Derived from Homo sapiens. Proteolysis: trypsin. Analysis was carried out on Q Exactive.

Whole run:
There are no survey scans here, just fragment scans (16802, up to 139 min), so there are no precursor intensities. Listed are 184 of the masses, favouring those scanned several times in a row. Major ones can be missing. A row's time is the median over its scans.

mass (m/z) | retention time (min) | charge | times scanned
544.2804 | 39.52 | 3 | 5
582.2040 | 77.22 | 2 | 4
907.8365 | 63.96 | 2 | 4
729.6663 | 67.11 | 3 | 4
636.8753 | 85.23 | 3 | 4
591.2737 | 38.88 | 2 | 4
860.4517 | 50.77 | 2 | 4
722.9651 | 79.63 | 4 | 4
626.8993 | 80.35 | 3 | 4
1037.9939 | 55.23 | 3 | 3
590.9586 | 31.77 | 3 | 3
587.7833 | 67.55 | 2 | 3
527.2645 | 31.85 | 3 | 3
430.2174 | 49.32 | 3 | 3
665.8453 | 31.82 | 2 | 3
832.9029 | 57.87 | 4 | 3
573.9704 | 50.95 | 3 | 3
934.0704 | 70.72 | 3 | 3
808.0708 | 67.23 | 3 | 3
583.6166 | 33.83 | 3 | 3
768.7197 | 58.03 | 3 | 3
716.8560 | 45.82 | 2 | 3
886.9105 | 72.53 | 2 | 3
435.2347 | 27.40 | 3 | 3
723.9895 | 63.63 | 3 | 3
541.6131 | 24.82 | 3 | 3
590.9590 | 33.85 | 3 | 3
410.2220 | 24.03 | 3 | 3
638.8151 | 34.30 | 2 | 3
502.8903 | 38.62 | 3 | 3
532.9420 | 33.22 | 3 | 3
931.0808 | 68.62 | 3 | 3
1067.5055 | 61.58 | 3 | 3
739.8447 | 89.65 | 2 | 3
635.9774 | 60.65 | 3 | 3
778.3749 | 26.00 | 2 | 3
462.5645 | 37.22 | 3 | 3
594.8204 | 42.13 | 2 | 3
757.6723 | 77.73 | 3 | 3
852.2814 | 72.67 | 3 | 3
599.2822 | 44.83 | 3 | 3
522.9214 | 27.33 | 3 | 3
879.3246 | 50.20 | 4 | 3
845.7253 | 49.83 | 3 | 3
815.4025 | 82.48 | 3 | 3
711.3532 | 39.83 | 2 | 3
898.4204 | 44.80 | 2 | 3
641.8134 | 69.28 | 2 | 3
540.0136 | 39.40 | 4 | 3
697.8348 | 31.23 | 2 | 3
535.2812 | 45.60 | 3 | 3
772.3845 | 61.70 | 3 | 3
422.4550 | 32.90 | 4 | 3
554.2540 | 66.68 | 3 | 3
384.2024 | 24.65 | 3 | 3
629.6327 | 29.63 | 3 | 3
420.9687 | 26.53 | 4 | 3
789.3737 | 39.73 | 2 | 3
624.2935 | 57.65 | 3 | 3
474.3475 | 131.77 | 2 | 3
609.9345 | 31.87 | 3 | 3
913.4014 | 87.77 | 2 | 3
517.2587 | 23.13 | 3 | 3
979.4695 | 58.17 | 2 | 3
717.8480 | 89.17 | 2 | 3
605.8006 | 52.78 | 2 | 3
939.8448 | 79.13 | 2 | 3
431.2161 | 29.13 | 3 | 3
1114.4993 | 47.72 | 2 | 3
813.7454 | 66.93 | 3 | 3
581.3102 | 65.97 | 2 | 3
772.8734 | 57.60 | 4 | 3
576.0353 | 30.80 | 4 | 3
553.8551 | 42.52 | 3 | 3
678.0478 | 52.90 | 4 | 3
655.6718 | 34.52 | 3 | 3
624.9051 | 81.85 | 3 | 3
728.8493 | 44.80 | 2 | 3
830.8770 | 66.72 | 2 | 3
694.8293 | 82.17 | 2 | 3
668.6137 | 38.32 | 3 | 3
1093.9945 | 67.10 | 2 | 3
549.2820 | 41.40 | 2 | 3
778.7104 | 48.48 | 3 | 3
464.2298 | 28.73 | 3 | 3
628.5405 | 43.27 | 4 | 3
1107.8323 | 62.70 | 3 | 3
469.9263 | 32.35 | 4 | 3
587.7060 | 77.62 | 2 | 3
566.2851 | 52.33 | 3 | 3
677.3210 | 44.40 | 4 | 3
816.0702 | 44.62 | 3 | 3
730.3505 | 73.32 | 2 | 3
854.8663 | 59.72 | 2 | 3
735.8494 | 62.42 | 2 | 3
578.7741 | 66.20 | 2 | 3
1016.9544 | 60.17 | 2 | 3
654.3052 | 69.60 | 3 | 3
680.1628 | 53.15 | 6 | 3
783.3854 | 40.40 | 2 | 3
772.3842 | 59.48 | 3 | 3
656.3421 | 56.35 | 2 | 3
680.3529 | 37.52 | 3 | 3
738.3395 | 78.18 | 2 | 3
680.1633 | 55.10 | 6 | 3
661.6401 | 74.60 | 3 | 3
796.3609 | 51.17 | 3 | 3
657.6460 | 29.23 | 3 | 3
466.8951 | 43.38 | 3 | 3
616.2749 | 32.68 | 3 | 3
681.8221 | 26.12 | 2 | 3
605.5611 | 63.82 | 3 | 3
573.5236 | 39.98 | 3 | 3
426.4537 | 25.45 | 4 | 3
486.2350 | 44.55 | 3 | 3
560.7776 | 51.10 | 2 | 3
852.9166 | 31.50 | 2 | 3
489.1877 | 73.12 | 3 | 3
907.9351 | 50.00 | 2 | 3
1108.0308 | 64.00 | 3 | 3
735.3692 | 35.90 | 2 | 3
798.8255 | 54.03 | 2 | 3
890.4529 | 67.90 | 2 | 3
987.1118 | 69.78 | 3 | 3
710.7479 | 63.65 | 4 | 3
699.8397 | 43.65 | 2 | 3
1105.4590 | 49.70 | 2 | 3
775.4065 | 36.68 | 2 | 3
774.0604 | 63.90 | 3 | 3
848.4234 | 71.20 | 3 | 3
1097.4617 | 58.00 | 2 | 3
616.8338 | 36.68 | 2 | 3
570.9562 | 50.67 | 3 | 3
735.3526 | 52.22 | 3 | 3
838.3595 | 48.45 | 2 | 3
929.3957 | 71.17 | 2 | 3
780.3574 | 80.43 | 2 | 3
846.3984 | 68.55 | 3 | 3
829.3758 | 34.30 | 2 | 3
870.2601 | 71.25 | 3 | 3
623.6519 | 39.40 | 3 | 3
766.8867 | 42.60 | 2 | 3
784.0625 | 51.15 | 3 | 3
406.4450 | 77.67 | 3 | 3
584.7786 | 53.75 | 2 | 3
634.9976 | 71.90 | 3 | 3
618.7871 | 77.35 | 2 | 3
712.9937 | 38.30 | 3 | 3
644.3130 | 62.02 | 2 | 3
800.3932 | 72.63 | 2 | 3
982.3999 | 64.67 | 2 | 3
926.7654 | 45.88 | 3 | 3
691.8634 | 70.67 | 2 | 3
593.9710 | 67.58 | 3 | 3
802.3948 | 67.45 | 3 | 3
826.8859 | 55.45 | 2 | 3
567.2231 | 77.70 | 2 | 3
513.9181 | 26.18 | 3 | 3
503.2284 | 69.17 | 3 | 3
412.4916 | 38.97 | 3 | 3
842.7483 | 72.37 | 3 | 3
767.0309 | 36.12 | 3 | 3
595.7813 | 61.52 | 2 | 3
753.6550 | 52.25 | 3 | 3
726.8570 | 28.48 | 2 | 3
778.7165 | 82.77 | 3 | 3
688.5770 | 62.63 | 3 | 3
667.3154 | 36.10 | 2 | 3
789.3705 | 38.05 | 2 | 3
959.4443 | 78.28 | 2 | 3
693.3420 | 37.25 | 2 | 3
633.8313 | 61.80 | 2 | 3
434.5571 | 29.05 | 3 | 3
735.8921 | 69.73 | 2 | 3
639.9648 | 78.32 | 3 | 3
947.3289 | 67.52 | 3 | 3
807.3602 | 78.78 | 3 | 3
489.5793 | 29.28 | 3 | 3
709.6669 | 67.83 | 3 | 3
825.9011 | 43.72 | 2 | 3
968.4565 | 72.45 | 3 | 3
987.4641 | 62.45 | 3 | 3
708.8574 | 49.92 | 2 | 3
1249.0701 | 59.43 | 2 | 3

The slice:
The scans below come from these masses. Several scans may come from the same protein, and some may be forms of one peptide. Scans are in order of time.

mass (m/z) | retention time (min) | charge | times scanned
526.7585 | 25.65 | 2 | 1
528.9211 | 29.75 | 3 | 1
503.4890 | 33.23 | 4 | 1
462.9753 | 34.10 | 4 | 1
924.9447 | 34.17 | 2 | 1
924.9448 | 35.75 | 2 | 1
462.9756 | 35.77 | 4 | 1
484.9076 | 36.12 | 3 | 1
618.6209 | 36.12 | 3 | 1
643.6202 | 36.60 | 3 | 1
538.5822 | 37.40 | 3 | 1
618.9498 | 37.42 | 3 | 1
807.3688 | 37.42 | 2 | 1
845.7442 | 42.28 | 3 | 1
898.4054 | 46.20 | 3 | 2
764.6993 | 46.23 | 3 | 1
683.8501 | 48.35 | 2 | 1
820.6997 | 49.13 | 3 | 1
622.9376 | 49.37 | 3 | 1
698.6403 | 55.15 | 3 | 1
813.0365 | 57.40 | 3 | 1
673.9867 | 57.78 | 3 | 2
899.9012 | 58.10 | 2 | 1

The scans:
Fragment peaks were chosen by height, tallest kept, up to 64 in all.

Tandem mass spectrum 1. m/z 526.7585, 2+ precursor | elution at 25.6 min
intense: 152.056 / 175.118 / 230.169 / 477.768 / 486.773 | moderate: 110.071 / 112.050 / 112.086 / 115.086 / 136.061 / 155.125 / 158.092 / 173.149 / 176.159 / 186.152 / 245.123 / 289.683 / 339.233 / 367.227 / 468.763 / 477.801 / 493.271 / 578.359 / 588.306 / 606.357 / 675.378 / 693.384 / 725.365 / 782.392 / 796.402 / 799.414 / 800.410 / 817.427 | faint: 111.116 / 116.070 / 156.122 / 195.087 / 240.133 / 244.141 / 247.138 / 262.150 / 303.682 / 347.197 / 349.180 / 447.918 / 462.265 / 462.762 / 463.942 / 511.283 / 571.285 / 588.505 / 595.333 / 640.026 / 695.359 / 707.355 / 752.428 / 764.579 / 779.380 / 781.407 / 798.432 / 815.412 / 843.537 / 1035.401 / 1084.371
Peptide call: [TMT6plex]-HGS[Phospho]LSSR
Confidence: 0.99
From: Ras-associated and pleckstrin homology domains-containing protein 1 (RAPH1, Q70E73)
Marked peaks:
mz,ion
110.07,imm H
112.09,imm R-17
158.09,y1-17
175.12,y1
230.17,tag ion
244.14,y2-18
245.12,y2-17
262.15,y2
303.68,b4-98(2+)
339.23,a1
347.20,b5-98(2+)
349.18,y3
367.23,b1
462.27,y4
477.77,precursor-98(2+)
493.27,b3-98
588.31,y6-98
606.36,b4-98
693.38,b5-98

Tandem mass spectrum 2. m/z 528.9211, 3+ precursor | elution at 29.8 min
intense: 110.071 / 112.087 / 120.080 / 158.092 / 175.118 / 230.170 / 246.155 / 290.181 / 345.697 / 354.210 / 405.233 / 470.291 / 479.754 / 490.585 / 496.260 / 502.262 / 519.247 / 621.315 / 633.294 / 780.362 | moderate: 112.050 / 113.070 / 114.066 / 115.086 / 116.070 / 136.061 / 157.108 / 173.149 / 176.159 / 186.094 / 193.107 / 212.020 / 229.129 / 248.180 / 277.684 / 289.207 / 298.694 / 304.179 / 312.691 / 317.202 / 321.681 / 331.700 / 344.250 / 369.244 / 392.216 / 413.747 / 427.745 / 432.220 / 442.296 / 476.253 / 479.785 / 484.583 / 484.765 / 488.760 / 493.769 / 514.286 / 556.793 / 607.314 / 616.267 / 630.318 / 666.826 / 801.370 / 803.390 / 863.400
Peptide call: [TMT6plex]-RTHT[Phospho]FNSGEAR
Confidence: 0.99
From: Semaphorin-6B (SEMA6B, Q9H3T3)
Marked peaks:
mz,ion
110.07,imm H
112.09,imm R-17
120.08,imm F
157.11,y1-18
158.09,y1-17
175.12,y1
229.13,y2-17
230.17,tag ion
246.16,y2
304.18,b3-17(2+)
312.69,b3(2+)
354.21,b4-98(2+)
427.75,b5-98(2+)
432.22,y4
470.29,b2-17
484.77,b6-98(2+)
496.26,precursor-98(3+)
519.25,y5
556.79,b8-98(2+)
616.27,y6-17
621.32,b9-98(2+)
633.29,y6
780.36,y7
863.40,y8-98

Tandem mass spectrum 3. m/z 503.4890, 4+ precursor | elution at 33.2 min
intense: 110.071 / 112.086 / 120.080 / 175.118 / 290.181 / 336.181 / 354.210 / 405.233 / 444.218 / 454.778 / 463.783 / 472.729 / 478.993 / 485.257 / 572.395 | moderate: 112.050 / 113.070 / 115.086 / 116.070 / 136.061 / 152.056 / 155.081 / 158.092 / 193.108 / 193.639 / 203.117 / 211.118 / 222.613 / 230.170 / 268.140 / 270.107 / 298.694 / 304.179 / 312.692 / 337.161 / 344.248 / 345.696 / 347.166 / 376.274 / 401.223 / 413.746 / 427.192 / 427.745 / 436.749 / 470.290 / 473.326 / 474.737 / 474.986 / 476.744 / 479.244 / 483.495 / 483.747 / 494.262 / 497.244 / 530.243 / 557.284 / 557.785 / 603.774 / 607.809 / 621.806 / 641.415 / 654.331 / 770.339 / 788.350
Peptide call: [TMT6plex]-RTHT[Phospho]FN[Deamidated]SGEARPGDR
Confidence: 0.90
From: Semaphorin-6B (SEMA6B, Q9H3T3)
Marked peaks:
mz,ion
110.07,imm H
112.09,imm R-17
120.08,imm F
155.08,int. PG
158.09,y1-17
175.12,y1
193.64,b1(2+)
222.61,y4(2+)
230.17,tag ion
270.11,int. PGD
304.18,b3-17(2+)
312.69,b3(2+)
336.18,y6(2+)
347.17,y3
354.21,b4-98(2+)
427.19,y4-17
427.75,b5-98(2+)
444.22,y4
470.29,b2-17
472.73,y9(2+)
478.99,precursor-98(4+)
479.24,precursor-98(4+) 13C
485.26,b6-98(2+)
530.24,y10(2+)
557.28,b8-98(2+)
557.79,b8-98(2+) 13C
603.77,y11(2+)
621.81,b9-98(2+)
654.33,y6-17

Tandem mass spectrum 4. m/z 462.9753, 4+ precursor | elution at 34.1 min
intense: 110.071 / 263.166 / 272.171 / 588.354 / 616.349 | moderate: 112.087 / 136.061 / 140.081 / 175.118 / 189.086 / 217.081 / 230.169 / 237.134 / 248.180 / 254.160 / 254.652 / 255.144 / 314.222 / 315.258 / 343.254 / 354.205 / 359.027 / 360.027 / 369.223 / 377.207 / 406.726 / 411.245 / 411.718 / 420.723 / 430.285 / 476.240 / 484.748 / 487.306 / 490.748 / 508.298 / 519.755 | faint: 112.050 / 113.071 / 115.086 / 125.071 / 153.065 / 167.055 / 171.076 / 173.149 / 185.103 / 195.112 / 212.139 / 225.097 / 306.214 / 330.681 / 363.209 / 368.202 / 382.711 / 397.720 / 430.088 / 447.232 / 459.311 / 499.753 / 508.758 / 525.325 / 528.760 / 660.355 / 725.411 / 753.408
Peptide call: [TMT6plex]-LSGEHSESST[Phospho]PRPR
Confidence: 0.75
Could also be: [TMT6plex]-LSGEHS[Phospho]ESSTPRPR (0.10); [TMT6plex]-LSGEHSES[Phospho]STPRPR (0.05)
From: Pogo transposable element with ZNF domain (POGZ, Q7Z3K3)
Marked peaks under the best match:
mz,ion
110.07,imm H
112.09,imm R-17
175.12,y1
189.09,int. SE-28
217.08,int. SE
225.10,int. HS
230.17,tag ion
254.16,y2-18
254.65,y4-17(2+)
255.14,y2-17
263.17,y4(2+)
272.17,y2
315.26,a1
343.25,b1
368.20,b5-18(2+)
377.21,b5(2+)
411.25,y3-17
411.72,b6-18(2+)
420.72,b6(2+)
430.29,b2
459.31,a3
476.24,b7-18(2+)
487.31,b3
499.75,y9-98(2+)
508.30,y4-17
519.76,b8-18(2+)
525.33,y4
528.76,b8(2+)
588.35,a4
616.35,b4
725.41,a5
753.41,b5

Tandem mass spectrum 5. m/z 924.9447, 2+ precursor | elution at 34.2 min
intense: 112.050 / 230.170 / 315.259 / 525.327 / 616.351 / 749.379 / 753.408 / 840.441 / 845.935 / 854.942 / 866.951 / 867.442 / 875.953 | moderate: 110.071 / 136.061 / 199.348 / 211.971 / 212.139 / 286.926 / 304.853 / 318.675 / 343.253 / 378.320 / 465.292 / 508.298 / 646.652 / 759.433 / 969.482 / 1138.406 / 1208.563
Peptide call: [TMT6plex]-LSGEHSESST[Phospho]PRPR
Confidence: 0.75
Could also be: [TMT6plex]-LSGEHSES[Phospho]STPRPR (0.05); [TMT6plex]-LSGEHSESS[Phospho]TPRPR (0.05)
From: Pogo transposable element with ZNF domain (POGZ, Q7Z3K3)
Marked peaks under the best match:
mz,ion
110.07,imm H
230.17,tag ion
315.26,a1
343.25,b1
508.30,y4-17
525.33,y4
616.35,b4
753.41,b5
840.44,b6
875.95,precursor-98(2+)
969.48,b7

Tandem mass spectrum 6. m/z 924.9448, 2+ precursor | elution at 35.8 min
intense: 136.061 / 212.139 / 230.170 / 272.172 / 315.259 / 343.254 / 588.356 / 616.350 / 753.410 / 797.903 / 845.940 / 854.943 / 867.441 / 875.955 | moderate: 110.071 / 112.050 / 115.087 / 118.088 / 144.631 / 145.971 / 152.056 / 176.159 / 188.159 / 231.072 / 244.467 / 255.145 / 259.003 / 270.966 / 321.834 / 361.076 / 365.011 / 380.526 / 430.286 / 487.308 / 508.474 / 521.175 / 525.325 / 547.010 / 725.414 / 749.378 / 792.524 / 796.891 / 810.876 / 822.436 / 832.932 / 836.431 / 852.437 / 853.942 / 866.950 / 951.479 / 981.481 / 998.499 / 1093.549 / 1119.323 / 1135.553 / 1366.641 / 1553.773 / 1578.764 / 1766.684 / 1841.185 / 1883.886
Peptide call: [TMT6plex]-LSGEHSESST[Phospho]PRPR
Confidence: 0.65
Could also be: [TMT6plex]-LSGEHSESS[Phospho]TPRPR (0.15); [TMT6plex]-LSGEHSES[Phospho]STPRPR (0.10)
From: Pogo transposable element with ZNF domain (POGZ, Q7Z3K3)
Marked peaks under the best match:
mz,ion
110.07,imm H
230.17,tag ion
255.15,y2-17
272.17,y2
315.26,a1
343.25,b1
430.29,b2
487.31,b3
525.33,y4
588.36,a4
616.35,b4
725.41,a5
753.41,b5
822.44,b6-18
875.96,precursor-98(2+)
951.48,b7-18
998.50,y9-98
1135.55,y10-98

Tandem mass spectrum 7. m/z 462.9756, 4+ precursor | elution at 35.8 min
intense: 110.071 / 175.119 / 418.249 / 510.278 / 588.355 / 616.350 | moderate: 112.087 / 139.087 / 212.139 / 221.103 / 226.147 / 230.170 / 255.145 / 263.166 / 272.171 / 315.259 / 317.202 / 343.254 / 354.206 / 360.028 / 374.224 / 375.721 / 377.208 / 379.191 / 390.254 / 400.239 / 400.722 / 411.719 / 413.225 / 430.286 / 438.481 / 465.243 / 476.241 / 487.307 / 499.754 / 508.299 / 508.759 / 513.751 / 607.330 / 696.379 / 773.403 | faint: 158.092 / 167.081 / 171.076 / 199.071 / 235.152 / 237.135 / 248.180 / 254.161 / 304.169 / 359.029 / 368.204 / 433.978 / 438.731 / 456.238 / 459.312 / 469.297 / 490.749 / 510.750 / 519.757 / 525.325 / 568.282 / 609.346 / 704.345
Peptide call: [TMT6plex]-LSGEHS[Phospho]ESSTPRPR
Confidence: 0.99
From: Pogo transposable element with ZNF domain (POGZ, Q7Z3K3)
Marked peaks:
mz,ion
110.07,imm H
112.09,imm R-17
158.09,y1-17
175.12,y1
230.17,tag ion
254.16,y2-18
255.15,y2-17
263.17,y4(2+)
272.17,y2
315.26,a1
343.25,b1
368.20,b5-18(2+)
377.21,b5(2+)
400.72,y7(2+)
411.72,b6-98(2+)
430.29,b2
438.48,precursor-98(4+)
438.73,precursor-98(4+) 13C
456.24,y8-18(2+)
459.31,a3
465.24,y8(2+)
469.30,b3-18
476.24,b7-98(2+)
487.31,b3
499.75,y9-98(2+)
508.30,y4-17
519.76,b8-98(2+)
525.33,y4
568.28,y10-98(2+)
588.36,a4
609.35,y5-17
616.35,b4
696.38,y6-17

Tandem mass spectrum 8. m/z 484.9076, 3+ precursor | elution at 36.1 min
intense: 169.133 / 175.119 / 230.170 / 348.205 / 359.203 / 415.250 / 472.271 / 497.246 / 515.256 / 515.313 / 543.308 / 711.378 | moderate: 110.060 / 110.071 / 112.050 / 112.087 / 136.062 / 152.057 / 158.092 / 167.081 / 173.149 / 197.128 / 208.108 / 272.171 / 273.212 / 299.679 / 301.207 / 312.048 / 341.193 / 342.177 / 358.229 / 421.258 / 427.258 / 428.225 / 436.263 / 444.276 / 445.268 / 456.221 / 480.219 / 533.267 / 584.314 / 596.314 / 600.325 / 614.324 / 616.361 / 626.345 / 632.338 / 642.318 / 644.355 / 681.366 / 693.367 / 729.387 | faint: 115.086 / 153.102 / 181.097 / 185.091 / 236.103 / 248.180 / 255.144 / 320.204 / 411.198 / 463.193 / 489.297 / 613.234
Peptide call: [TMT6plex]-AGGGATPVSS[Phospho]PSR
Confidence: 0.95
From: Microtubule cross-linking factor 1 (MTCL1, Q9Y4B5)
Marked peaks:
mz,ion
112.09,imm R-17
158.09,y1-17
167.08,int. PS-18
169.13,int. PV-28
175.12,y1
185.09,int. PS
197.13,int. PV
230.17,tag ion
273.21,a1
301.21,b1
341.19,y3-18
342.18,y3-17
358.23,b2
359.20,y3
415.25,b3
428.23,y4-98
444.28,a4
472.27,b4
515.26,y5-98
515.31,a5
543.31,b5
613.23,y5
614.32,y6-98
616.36,a6
626.35,b6-18
644.36,b6
711.38,y7-98

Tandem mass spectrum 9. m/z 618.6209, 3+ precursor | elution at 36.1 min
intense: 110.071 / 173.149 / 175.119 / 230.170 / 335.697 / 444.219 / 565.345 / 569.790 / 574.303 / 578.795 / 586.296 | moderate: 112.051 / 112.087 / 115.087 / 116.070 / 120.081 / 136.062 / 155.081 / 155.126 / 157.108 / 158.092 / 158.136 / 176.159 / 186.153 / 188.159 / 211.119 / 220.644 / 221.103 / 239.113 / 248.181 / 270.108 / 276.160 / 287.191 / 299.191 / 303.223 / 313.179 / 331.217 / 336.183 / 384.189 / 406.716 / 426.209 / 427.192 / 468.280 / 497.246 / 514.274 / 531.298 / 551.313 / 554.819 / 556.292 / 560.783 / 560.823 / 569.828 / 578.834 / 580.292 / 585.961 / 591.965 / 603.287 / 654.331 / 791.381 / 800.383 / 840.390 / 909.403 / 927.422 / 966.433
Compared with scan 3, this peptide measures about 157.09 Da lighter. Shared peaks include scan 3's y1, y4 and y6(2+).
Peptide call: [TMT6plex]-THT[Phospho]FNSGEARPGDR
Confidence: 0.98
From: Semaphorin-6B (SEMA6B, Q9H3T3)
Marked peaks:
mz,ion
110.07,imm H
112.09,imm R-17
120.08,imm F
157.11,y1-18
158.09,y1-17
175.12,y1
230.17,tag ion
270.11,int. PGD
276.16,b3-98(2+)
303.22,a1
331.22,b1
336.18,y6(2+)
406.72,b5-98(2+)
426.21,y4-18
427.19,y4-17
444.22,y4
468.28,b2
551.31,b3-98
585.96,precursor-98(3+)
586.30,precursor-98(3+) 13C
603.29,y11(2+)
654.33,y6-17
791.38,b13-98(2+)
840.39,y8-17
927.42,y9-17

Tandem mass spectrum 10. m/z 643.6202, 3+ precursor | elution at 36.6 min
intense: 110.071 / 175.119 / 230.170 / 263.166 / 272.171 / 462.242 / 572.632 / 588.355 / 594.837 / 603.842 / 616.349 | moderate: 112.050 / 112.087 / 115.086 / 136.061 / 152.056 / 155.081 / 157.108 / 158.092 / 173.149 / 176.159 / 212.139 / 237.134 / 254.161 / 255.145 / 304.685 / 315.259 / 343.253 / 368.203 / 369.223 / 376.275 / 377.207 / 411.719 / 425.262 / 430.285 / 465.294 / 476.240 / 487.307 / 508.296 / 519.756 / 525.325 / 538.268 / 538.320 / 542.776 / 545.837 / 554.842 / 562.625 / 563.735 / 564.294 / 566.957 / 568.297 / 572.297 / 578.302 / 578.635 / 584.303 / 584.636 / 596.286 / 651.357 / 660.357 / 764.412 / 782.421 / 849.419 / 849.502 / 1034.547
Relative to scan 7, this peptide measures about 79.97 Da heavier. Shared peaks include scan 7's b2, b3, b4, b5(2+), y1, y2, y4 and y4(2+).
Peptide call: [TMT6plex]-LSGEHS[Phospho]ESST[Phospho]PRPR
Confidence: 0.95
From: Pogo transposable element with ZNF domain (POGZ, Q7Z3K3)
Marked peaks:
mz,ion
110.07,imm H
112.09,imm R-17
157.11,y1-18
158.09,y1-17
175.12,y1
230.17,tag ion
254.16,y2-18
255.15,y2-17
263.17,y4(2+)
272.17,y2
304.69,y5-98(2+)
315.26,a1
343.25,b1
368.20,b5-18(2+)
377.21,b5(2+)
411.72,b6-98(2+)
430.29,b2
476.24,b7-98(2+)
487.31,b3
508.30,y4-17
519.76,b8-98(2+)
525.33,y4
588.36,a4
616.35,b4
782.42,y7-98

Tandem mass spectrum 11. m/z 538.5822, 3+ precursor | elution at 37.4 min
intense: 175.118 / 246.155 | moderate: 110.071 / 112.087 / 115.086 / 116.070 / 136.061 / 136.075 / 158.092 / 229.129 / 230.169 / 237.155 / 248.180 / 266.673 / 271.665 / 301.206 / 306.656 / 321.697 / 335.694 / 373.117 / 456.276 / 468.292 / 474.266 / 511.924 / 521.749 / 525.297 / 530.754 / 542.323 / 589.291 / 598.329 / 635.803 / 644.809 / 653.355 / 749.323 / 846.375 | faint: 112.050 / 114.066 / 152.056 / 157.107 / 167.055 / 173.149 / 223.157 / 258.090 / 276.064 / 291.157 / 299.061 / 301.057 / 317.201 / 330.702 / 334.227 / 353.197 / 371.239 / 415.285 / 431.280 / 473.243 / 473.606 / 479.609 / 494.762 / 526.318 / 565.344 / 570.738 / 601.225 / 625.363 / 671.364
Peptide call: [TMT6plex]-SRS[Phospho]QPC[Carbamidomethyl]DLDAR
Confidence: 0.99
From: Protein FAM53C (FAM53C, Q9NYF3)
Marked peaks:
mz,ion
112.09,imm R-17
157.11,y1-18
158.09,y1-17
175.12,y1
229.13,y2-17
230.17,tag ion
237.16,b2(2+)
246.16,y2
258.09,int. PC[Carbamidomethyl]
271.67,b3-98(2+)
276.06,int. C[Carbamidomethyl]D
317.20,b1
335.69,b4-98(2+)
373.12,int. PC[Carbamidomethyl]D
456.28,b2-17
474.27,y4
521.75,b7-98(2+)
542.32,b3-98
570.74,b7(2+)
589.29,y5
601.23,int. PC[Carbamidomethyl]DLD
635.80,b9-98(2+)
749.32,y6
846.38,y7

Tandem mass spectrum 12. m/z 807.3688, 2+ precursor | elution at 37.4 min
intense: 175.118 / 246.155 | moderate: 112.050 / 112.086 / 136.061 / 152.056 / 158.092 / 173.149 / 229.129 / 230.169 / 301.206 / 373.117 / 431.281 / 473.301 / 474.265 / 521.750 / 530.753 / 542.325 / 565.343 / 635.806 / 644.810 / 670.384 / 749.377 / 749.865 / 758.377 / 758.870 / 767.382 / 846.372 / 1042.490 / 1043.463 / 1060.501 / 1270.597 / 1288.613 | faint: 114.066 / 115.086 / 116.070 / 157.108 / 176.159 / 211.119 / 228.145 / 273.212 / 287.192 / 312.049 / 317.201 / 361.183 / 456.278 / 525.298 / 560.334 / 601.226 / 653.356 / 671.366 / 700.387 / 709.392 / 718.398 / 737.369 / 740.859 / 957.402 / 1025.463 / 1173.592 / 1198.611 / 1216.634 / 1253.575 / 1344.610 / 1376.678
The same neutral mass as scan 11, in a different charge state and at about the same time. Shared peaks include that scan's b1, y1, y2, y4 and y7.
Peptide call: [TMT6plex]-SRS[Phospho]QPC[Carbamidomethyl]DLDAR
Confidence: 0.99
From: Protein FAM53C (FAM53C, Q9NYF3)
Marked peaks:
mz,ion
112.09,imm R-17
157.11,y1-18
158.09,y1-17
175.12,y1
228.15,y2-18
229.13,y2-17
230.17,tag ion
246.16,y2
317.20,b1
361.18,y3
373.12,int. PC[Carbamidomethyl]D
456.28,b2-17
473.30,b2
474.27,y4
521.75,b7-98(2+)
542.33,b3-98
601.23,int. PC[Carbamidomethyl]DLD
635.81,b9-98(2+)
670.38,b4-98
758.38,precursor-98(2+)
846.37,y7
957.40,y8-17
1042.49,b7-98
1043.46,y9-98
1270.60,b9-98

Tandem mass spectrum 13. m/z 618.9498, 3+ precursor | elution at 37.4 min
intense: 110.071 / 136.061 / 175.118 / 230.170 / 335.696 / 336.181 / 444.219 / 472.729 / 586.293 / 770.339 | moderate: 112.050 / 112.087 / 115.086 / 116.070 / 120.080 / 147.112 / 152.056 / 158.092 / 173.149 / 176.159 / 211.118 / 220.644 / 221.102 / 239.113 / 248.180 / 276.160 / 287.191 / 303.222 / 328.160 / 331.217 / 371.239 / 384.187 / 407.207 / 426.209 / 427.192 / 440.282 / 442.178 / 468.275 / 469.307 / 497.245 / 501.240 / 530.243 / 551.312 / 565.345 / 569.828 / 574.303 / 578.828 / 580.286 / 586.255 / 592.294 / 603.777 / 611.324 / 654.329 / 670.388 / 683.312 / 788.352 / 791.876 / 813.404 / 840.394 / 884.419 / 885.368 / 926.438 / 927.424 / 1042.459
Relative to scan 9, the neutral mass is about 0.99 Da heavier. Recurring here: that scan's b1, b2, y1, y4 and y6(2+). Shifted by that mass, divided by the ion's charge: that scan's y11(2+) to 603.78.
Peptide call: [TMT6plex]-THT[Phospho]FN[Deamidated]SGEARPGDR
Confidence: 0.90
From: Semaphorin-6B (SEMA6B, Q9H3T3)
Marked peaks:
mz,ion
110.07,imm H
112.09,imm R-17
120.08,imm F
158.09,y1-17
175.12,y1
230.17,tag ion
276.16,b3-98(2+)
303.22,a1
331.22,b1
336.18,y6(2+)
407.21,b5-98(2+)
426.21,y4-18
427.19,y4-17
440.28,a2
444.22,y4
468.28,b2
472.73,y9(2+)
530.24,y10(2+)
551.31,b3-98
586.29,precursor-98(3+)
603.78,y11(2+)
654.33,y6-17
791.88,b13-98(2+)
813.40,b5-98
840.39,y8-17
926.44,y9-18
927.42,y9-17
1042.46,y10-17

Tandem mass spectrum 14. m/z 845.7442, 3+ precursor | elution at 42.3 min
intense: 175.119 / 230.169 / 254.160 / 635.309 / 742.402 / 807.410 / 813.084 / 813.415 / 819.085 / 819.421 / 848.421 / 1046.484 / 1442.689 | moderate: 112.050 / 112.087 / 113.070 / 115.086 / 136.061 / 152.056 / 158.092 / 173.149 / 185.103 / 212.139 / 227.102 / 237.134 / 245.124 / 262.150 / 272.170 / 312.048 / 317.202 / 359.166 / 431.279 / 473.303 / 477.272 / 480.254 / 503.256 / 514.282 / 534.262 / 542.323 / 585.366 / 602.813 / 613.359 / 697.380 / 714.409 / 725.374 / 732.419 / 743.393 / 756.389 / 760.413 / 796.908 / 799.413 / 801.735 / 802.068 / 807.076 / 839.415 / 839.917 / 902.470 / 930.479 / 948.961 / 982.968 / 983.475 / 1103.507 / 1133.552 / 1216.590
Peptide call: [TMT6plex]-SRS[Phospho]AEPRPELGPGQETGTNSR
Confidence: 0.99
From: Microtubule cross-linking factor 1 (MTCL1, Q9Y4B5)
Marked peaks:
mz,ion
112.09,imm R-17
158.09,y1-17
175.12,y1
227.10,int. EP
230.17,tag ion
245.12,y2-17
254.16,int. PR
262.15,y2
317.20,b1
359.17,y3-17
473.30,b2
480.25,int. EPRP
534.26,y5
542.32,b3-98
613.36,b4-98
635.31,y6
742.40,b5-98
813.08,precursor-98(3+)
839.42,y16-18(2+)
839.92,y16-17(2+)
848.42,y16(2+)
982.97,y19-98(2+)
983.48,y19-98(2+) 13C
1046.48,y10
1103.51,y11
1216.59,y12
1442.69,y14

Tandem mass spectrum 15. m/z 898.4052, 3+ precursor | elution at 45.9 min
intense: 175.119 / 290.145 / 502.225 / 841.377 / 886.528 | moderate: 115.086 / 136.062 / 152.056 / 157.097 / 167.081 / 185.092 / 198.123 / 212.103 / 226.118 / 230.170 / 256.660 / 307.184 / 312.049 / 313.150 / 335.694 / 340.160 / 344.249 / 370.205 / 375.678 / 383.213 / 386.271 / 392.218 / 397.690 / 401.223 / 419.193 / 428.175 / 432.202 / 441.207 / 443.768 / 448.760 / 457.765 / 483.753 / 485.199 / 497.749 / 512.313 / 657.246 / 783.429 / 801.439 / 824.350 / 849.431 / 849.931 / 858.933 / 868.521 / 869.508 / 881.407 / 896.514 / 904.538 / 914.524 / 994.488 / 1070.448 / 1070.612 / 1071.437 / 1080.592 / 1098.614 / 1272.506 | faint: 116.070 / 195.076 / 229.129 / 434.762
Peptide call: [TMT6plex]-RGS[Phospho]TTSIPSPQSDGGDPNQPDDR
Confidence: 0.90
Could also be: [TMT6plex]-RGST[Phospho]TSIPSPQSDGGDPNQPDDR (0.05)
From: Nucleotidyltransferase MB21D2 (MB21D2, Q8IYB1)
Marked peaks under the best match:
mz,ion
157.10,int. PS-28
167.08,int. PS-18
175.12,y1
185.09,int. PS
198.12,int. PQ-28
212.10,int. PN
226.12,int. PQ
230.17,tag ion
256.66,b3-98(2+)
290.15,y2
307.18,b4-98(2+)
313.15,int. SPQ
340.16,int. PNQ
386.27,b1
397.69,b5-18(2+)
401.22,b6-98(2+)
428.18,int. PQSD
441.21,b6-18(2+)
457.77,b7-98(2+)
485.20,y4-17
497.75,b7-18(2+)
502.23,y4
512.31,b3-98
801.44,b6-98
824.35,y7-17
841.38,y7
881.41,b6-18
914.52,b7-98
994.49,b7-18
1070.45,y10
1098.61,b9-98
1272.51,y12

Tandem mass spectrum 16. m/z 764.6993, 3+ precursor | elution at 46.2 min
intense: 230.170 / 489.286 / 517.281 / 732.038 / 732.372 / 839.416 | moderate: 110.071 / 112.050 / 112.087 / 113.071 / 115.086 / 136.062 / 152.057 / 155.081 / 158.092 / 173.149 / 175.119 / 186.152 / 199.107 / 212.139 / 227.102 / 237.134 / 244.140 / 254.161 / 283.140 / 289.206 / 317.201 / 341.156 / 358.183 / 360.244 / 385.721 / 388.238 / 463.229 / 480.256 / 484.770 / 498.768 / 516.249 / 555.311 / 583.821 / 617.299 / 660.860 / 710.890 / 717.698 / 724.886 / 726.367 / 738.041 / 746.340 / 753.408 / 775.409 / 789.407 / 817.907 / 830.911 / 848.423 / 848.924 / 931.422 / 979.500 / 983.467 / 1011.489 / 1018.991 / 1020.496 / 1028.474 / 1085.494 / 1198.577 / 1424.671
Peptide call: [TMT6plex]-SAEPRPELGPGQETGTNS[Phospho]R
Confidence: 0.98
From: Microtubule cross-linking factor 1 (MTCL1, Q9Y4B5)
Marked peaks:
mz,ion
112.09,imm R-17
155.08,int. GP
158.09,y1-17
175.12,y1
199.11,int. EP-28
227.10,int. EP
230.17,tag ion
244.14,y2-98
254.16,int. PR
283.14,int. PGQ
289.21,a1
317.20,b1
358.18,y3-98
360.24,a2
385.72,b5(2+)
388.24,b2
480.26,int. EPRP
489.29,a3
498.77,b7(2+)
516.25,y5-98
517.28,b3
555.31,b8(2+)
583.82,b9(2+)
617.30,y6-98
660.86,b11(2+)
724.89,b12(2+)
732.04,precursor-98(3+)
732.37,precursor-98(3+) 13C
746.34,y7-98
753.41,b5-17
789.41,b13(2+)
839.42,y16-98(2+)
931.42,y9-98
979.50,b7-17
1028.47,y10-98
1085.49,y11-98
1198.58,y12-98
1424.67,y14-98

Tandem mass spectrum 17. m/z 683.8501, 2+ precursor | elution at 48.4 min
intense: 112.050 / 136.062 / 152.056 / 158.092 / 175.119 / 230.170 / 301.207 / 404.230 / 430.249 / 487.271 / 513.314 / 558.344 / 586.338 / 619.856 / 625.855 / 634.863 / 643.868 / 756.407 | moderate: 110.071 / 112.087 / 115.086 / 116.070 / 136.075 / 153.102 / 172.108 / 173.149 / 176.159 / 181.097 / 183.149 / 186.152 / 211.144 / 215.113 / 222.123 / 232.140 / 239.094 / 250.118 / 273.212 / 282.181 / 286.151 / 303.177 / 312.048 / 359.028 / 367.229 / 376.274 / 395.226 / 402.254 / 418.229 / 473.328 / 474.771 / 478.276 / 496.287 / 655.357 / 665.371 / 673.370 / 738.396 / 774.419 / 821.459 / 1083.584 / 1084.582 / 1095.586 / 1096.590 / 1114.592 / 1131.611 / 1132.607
Peptide call: [TMT6plex]-AEGVST[Phospho]PLAGR
Confidence: 0.95
From: Protein PML (PML, P29590)
Marked peaks:
mz,ion
112.09,imm R-17
158.09,y1-17
175.12,y1
215.11,y2-17
230.17,tag ion
232.14,y2
273.21,a1
282.18,int. PLA
286.15,y3-17
301.21,b1
303.18,y3
402.25,a2
430.25,b2
487.27,b3
496.29,y5-17
513.31,y5
558.34,a4
586.34,b4
634.86,precursor-98(2+)
655.36,b5-18
673.37,b5
756.41,b6-98

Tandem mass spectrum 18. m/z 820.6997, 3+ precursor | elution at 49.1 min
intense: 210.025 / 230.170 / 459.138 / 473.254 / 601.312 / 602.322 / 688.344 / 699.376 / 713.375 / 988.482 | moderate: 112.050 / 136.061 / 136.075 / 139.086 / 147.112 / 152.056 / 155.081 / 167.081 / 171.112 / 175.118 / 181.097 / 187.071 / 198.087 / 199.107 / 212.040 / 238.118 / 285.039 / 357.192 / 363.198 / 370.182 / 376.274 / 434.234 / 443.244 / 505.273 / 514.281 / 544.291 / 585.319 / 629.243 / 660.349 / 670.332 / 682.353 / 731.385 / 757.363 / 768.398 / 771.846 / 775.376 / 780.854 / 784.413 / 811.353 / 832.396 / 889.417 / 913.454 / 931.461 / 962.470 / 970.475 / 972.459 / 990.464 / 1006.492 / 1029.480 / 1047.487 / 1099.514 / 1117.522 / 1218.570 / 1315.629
Peptide call: [TMT6plex]-GADAGSSGGTGPTEGYS[Phospho]PPAASTR
Confidence: 0.99
From: Protein VCF1 (VCF1, Q969W3)
Marked peaks:
mz,ion
136.08,imm Y
155.08,int. GP
171.11,int. PT-28
175.12,y1
181.10,int. PT-18
187.07,int. AD
199.11,int. PT
230.17,tag ion
363.20,y3
434.23,y4
473.25,b3
505.27,y5
544.29,b4
601.31,b5
602.32,y6
660.35,a6
670.33,b6-18
682.35,y7-17
688.34,b6
699.38,y7
757.36,b7-18
768.40,y8-98
775.38,b7
832.40,b8
889.42,b9
931.46,y9-98
962.47,a10
972.46,b10-18
988.48,y10-98
990.46,b10
1029.48,b11-18
1047.49,b11
1117.52,y11-98
1218.57,y12-98
1315.63,y13-98

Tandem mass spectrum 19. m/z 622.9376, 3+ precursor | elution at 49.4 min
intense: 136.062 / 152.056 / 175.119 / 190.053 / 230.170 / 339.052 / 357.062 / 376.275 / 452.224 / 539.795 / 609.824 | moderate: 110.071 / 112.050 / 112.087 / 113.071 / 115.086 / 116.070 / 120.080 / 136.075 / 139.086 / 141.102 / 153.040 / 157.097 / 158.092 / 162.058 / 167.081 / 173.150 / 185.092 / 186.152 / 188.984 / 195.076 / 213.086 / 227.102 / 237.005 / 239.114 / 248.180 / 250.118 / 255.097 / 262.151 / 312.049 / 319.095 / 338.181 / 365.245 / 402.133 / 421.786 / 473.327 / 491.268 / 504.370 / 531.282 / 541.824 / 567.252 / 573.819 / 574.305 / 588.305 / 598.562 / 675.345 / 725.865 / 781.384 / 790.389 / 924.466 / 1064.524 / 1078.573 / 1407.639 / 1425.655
Peptide call: [Acetyl]-M[Oxidation]ETMAS[Phospho]PGK[TMT6plex]DNYR
Confidence: 0.99
From: Importin subunit alpha-7 (KPNA6, O60684)
Marked peaks:
mz,ion
112.09,imm R-17
136.08,imm Y
158.09,y1-17
162.06,a1
175.12,y1
190.05,b1
230.17,tag ion
255.10,b2-64
319.10,b2
338.18,y2
402.13,b3-18
452.22,y3
491.27,y6(2+)
531.28,y7-17(2+)
539.80,y7(2+)
567.25,y4
574.31,y8-98(2+)
609.82,y9-98(2+)
675.35,y10-98(2+)
725.87,y11-98(2+)
790.39,y12-98(2+)
1078.57,y7

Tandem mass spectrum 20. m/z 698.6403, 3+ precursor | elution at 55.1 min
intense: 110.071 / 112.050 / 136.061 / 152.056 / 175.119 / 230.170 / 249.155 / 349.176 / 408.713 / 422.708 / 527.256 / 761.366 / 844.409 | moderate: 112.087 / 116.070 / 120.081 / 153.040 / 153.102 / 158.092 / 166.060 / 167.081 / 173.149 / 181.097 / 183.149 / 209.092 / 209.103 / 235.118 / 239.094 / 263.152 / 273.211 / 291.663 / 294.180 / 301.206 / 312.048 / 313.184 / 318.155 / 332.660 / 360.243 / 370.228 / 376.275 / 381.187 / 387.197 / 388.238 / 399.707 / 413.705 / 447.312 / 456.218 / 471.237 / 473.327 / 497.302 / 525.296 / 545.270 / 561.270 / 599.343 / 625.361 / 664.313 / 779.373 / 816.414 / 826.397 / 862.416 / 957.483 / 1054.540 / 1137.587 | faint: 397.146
Peptide call: [TMT6plex]-ASHGDFPLT[Phospho]PHAS[Phospho]PDR
Confidence: 0.99
From: Semaphorin-6B (SEMA6B, Q9H3T3)
Marked peaks:
mz,ion
110.07,imm H
112.09,imm R-17
120.08,imm F
158.09,y1-17
175.12,y1
209.10,int. HA
230.17,tag ion
235.12,int. PH
263.15,b3(2+)
273.21,a1
291.66,b4(2+)
301.21,b1
332.66,y6-98(2+)
349.18,b5(2+)
360.24,a2
370.23,b2-18
381.19,y7-98(2+)
387.20,y3
388.24,b2
397.15,int. SHGD
413.71,b6-18(2+)
422.71,b6(2+)
456.22,y4-98
471.24,b7(2+)
497.30,a3
525.30,b3
527.26,y5-98
664.31,y6-98
761.37,y7-98
816.41,a6
826.40,b6-18
844.41,b6
1054.54,b8
1137.59,b9-98

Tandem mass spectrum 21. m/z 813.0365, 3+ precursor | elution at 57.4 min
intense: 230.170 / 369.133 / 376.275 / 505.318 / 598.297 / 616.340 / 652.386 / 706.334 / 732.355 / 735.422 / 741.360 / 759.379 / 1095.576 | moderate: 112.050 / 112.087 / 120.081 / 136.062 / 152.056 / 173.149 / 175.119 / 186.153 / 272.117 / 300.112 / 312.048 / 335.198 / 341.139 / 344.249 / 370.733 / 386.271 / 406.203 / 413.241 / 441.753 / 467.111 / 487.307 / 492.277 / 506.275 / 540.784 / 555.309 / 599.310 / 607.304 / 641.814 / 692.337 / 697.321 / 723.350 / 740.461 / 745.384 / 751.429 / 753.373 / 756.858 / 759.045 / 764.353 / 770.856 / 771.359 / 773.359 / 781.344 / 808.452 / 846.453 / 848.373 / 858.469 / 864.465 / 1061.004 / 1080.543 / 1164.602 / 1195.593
Peptide call: [TMT6plex]-REGPVGGES[Phospho]DSEEM[Oxidation]FEK[TMT6plex]
Confidence: 0.95
From: Microtubule cross-linking factor 1 (MTCL1, Q9Y4B5)
Marked peaks:
mz,ion
112.09,imm R-17
120.08,imm F
230.17,tag ion
335.20,b4(2+)
376.28,y1
386.27,b1
413.24,b6(2+)
441.75,b7(2+)
487.31,y2-18
505.32,y2
506.28,b8(2+)
540.78,b9-98(2+)
555.31,b3-17
598.30,b10-98(2+)
641.81,b11-98(2+)
652.39,y3
706.33,b12-98(2+)
735.42,y4-64
751.43,b5-17
770.86,b13-98(2+)
771.36,b13-98(2+) 13C
808.45,b6-17
864.47,y5-64
1080.54,y7-64
1195.59,b10-98

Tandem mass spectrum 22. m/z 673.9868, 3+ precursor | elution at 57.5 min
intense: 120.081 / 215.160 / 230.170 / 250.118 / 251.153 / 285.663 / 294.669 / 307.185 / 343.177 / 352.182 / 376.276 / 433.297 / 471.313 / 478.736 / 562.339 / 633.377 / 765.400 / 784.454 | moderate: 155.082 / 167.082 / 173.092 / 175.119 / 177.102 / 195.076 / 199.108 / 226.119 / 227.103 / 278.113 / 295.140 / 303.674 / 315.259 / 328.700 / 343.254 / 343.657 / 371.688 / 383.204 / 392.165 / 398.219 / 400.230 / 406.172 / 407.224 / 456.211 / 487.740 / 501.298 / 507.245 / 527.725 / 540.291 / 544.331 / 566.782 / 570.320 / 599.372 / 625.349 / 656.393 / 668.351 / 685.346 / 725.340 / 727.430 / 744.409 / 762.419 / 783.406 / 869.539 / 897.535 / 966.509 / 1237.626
Peptide call: [TMT6plex]-RDS[Phospho]DGVDGFEAEGK[TMT6plex]
Confidence: 0.99
From: Zinc finger RNA-binding protein (ZFR, Q96KR1)
Marked peaks:
mz,ion
120.08,imm F
230.17,tag ion
251.15,b2(2+)
285.66,b3-98(2+)
343.18,b4-98(2+)
371.69,b5-98(2+)
376.28,y1
392.17,b4(2+)
433.30,y2
478.74,b7-98(2+)
501.30,b2
507.25,b8-98(2+)
527.73,b7(2+)
544.33,y3-18
562.34,y3
570.32,b3-98
633.38,y4
685.35,b4-98
744.41,y5-18
762.42,y5
966.51,y7
1237.63,y10

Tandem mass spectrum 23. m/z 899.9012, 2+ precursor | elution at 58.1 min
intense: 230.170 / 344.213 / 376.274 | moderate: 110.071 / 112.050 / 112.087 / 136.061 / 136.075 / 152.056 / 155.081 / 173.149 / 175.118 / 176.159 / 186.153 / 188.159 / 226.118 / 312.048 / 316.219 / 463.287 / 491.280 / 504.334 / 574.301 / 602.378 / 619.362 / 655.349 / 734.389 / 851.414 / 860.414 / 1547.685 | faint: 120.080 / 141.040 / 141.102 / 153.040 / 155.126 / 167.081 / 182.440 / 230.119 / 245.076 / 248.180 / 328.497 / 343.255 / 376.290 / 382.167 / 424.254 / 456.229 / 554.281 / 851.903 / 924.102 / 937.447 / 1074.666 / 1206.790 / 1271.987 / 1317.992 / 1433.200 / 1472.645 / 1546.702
Peptide call: [TMT6plex]-NFY[Phospho]ESDDDQK[TMT6plex]
Confidence: 0.65
Could also be: [TMT6plex]-NFYES[Phospho]DDDQK[TMT6plex] (0.35)
From: AP-3 complex subunit beta-1 (AP3B1, O00203)
Marked peaks under the best match:
mz,ion
120.08,imm F
136.08,imm Y
230.17,tag ion
316.22,a1
344.21,b1
376.27,y1
463.29,a2
491.28,b2
504.33,y2
619.36,y3
734.39,y4

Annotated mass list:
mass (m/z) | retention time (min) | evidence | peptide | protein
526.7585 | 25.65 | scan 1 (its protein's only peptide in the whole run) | [TMT6plex]-HGS[Phospho]LSSR | RAPH1 (rests on one peptide)
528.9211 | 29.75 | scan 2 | [TMT6plex]-RTHT[Phospho]FNSGEAR | SEMA6B
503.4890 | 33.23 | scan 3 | [TMT6plex]-RTHT[Phospho]FN[Deamidated]SGEARPGDR | SEMA6B
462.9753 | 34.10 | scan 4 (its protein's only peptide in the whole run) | [TMT6plex]-LSGEHSESST[Phospho]PRPR (site uncertain) | POGZ (rests on one peptide)
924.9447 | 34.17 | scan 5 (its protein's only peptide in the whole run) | [TMT6plex]-LSGEHSESST[Phospho]PRPR (site uncertain) | POGZ (rests on one peptide)
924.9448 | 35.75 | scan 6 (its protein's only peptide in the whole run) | [TMT6plex]-LSGEHSESST[Phospho]PRPR (site uncertain) | POGZ (rests on one peptide)
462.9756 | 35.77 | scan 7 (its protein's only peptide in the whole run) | [TMT6plex]-LSGEHS[Phospho]ESSTPRPR | POGZ (rests on one peptide)
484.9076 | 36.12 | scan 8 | [TMT6plex]-AGGGATPVSS[Phospho]PSR | MTCL1
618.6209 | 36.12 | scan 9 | [TMT6plex]-THT[Phospho]FNSGEARPGDR | SEMA6B
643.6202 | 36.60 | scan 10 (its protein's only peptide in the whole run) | [TMT6plex]-LSGEHS[Phospho]ESST[Phospho]PRPR | POGZ (rests on one peptide)
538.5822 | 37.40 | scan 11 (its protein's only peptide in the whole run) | [TMT6plex]-SRS[Phospho]QPC[Carbamidomethyl]DLDAR | FAM53C (rests on one peptide)
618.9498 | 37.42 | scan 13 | [TMT6plex]-THT[Phospho]FN[Deamidated]SGEARPGDR | SEMA6B
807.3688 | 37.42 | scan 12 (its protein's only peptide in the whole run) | [TMT6plex]-SRS[Phospho]QPC[Carbamidomethyl]DLDAR | FAM53C (rests on one peptide)
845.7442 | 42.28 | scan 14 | [TMT6plex]-SRS[Phospho]AEPRPELGPGQETGTNSR | MTCL1
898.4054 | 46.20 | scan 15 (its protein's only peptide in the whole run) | [TMT6plex]-RGS[Phospho]TTSIPSPQSDGGDPNQPDDR (site uncertain) | MB21D2 (rests on one peptide)
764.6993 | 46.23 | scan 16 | [TMT6plex]-SAEPRPELGPGQETGTNS[Phospho]R | MTCL1
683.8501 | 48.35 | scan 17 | [TMT6plex]-AEGVST[Phospho]PLAGR | PML
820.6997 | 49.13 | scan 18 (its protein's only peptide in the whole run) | [TMT6plex]-GADAGSSGGTGPTEGYS[Phospho]PPAASTR | VCF1 (rests on one peptide)
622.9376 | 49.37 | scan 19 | [Acetyl]-M[Oxidation]ETMAS[Phospho]PGK[TMT6plex]DNYR | KPNA6
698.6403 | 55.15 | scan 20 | [TMT6plex]-ASHGDFPLT[Phospho]PHAS[Phospho]PDR | SEMA6B
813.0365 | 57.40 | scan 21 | [TMT6plex]-REGPVGGES[Phospho]DSEEM[Oxidation]FEK[TMT6plex] | MTCL1
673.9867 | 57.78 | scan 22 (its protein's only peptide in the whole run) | [TMT6plex]-RDS[Phospho]DGVDGFEAEGK[TMT6plex] | ZFR (rests on one peptide)
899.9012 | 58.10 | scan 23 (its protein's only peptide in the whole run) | [TMT6plex]-NFY[Phospho]ESDDDQK[TMT6plex] (site uncertain) | AP3B1 (rests on one peptide)

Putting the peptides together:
- Scans 2, 3, 9, 13 and 20: 4 peptides of Semaphorin-6B (SEMA6B, Q9H3T3). These scans cover residues 782-797 and 845-859 of its 888 residues.
- Scans 8, 14, 16 and 21: 4 peptides of Microtubule cross-linking factor 1 (MTCL1, Q9Y4B5). These scans cover residues 768-784, 1670-1682 and 1789-1809 of its 1905 residues.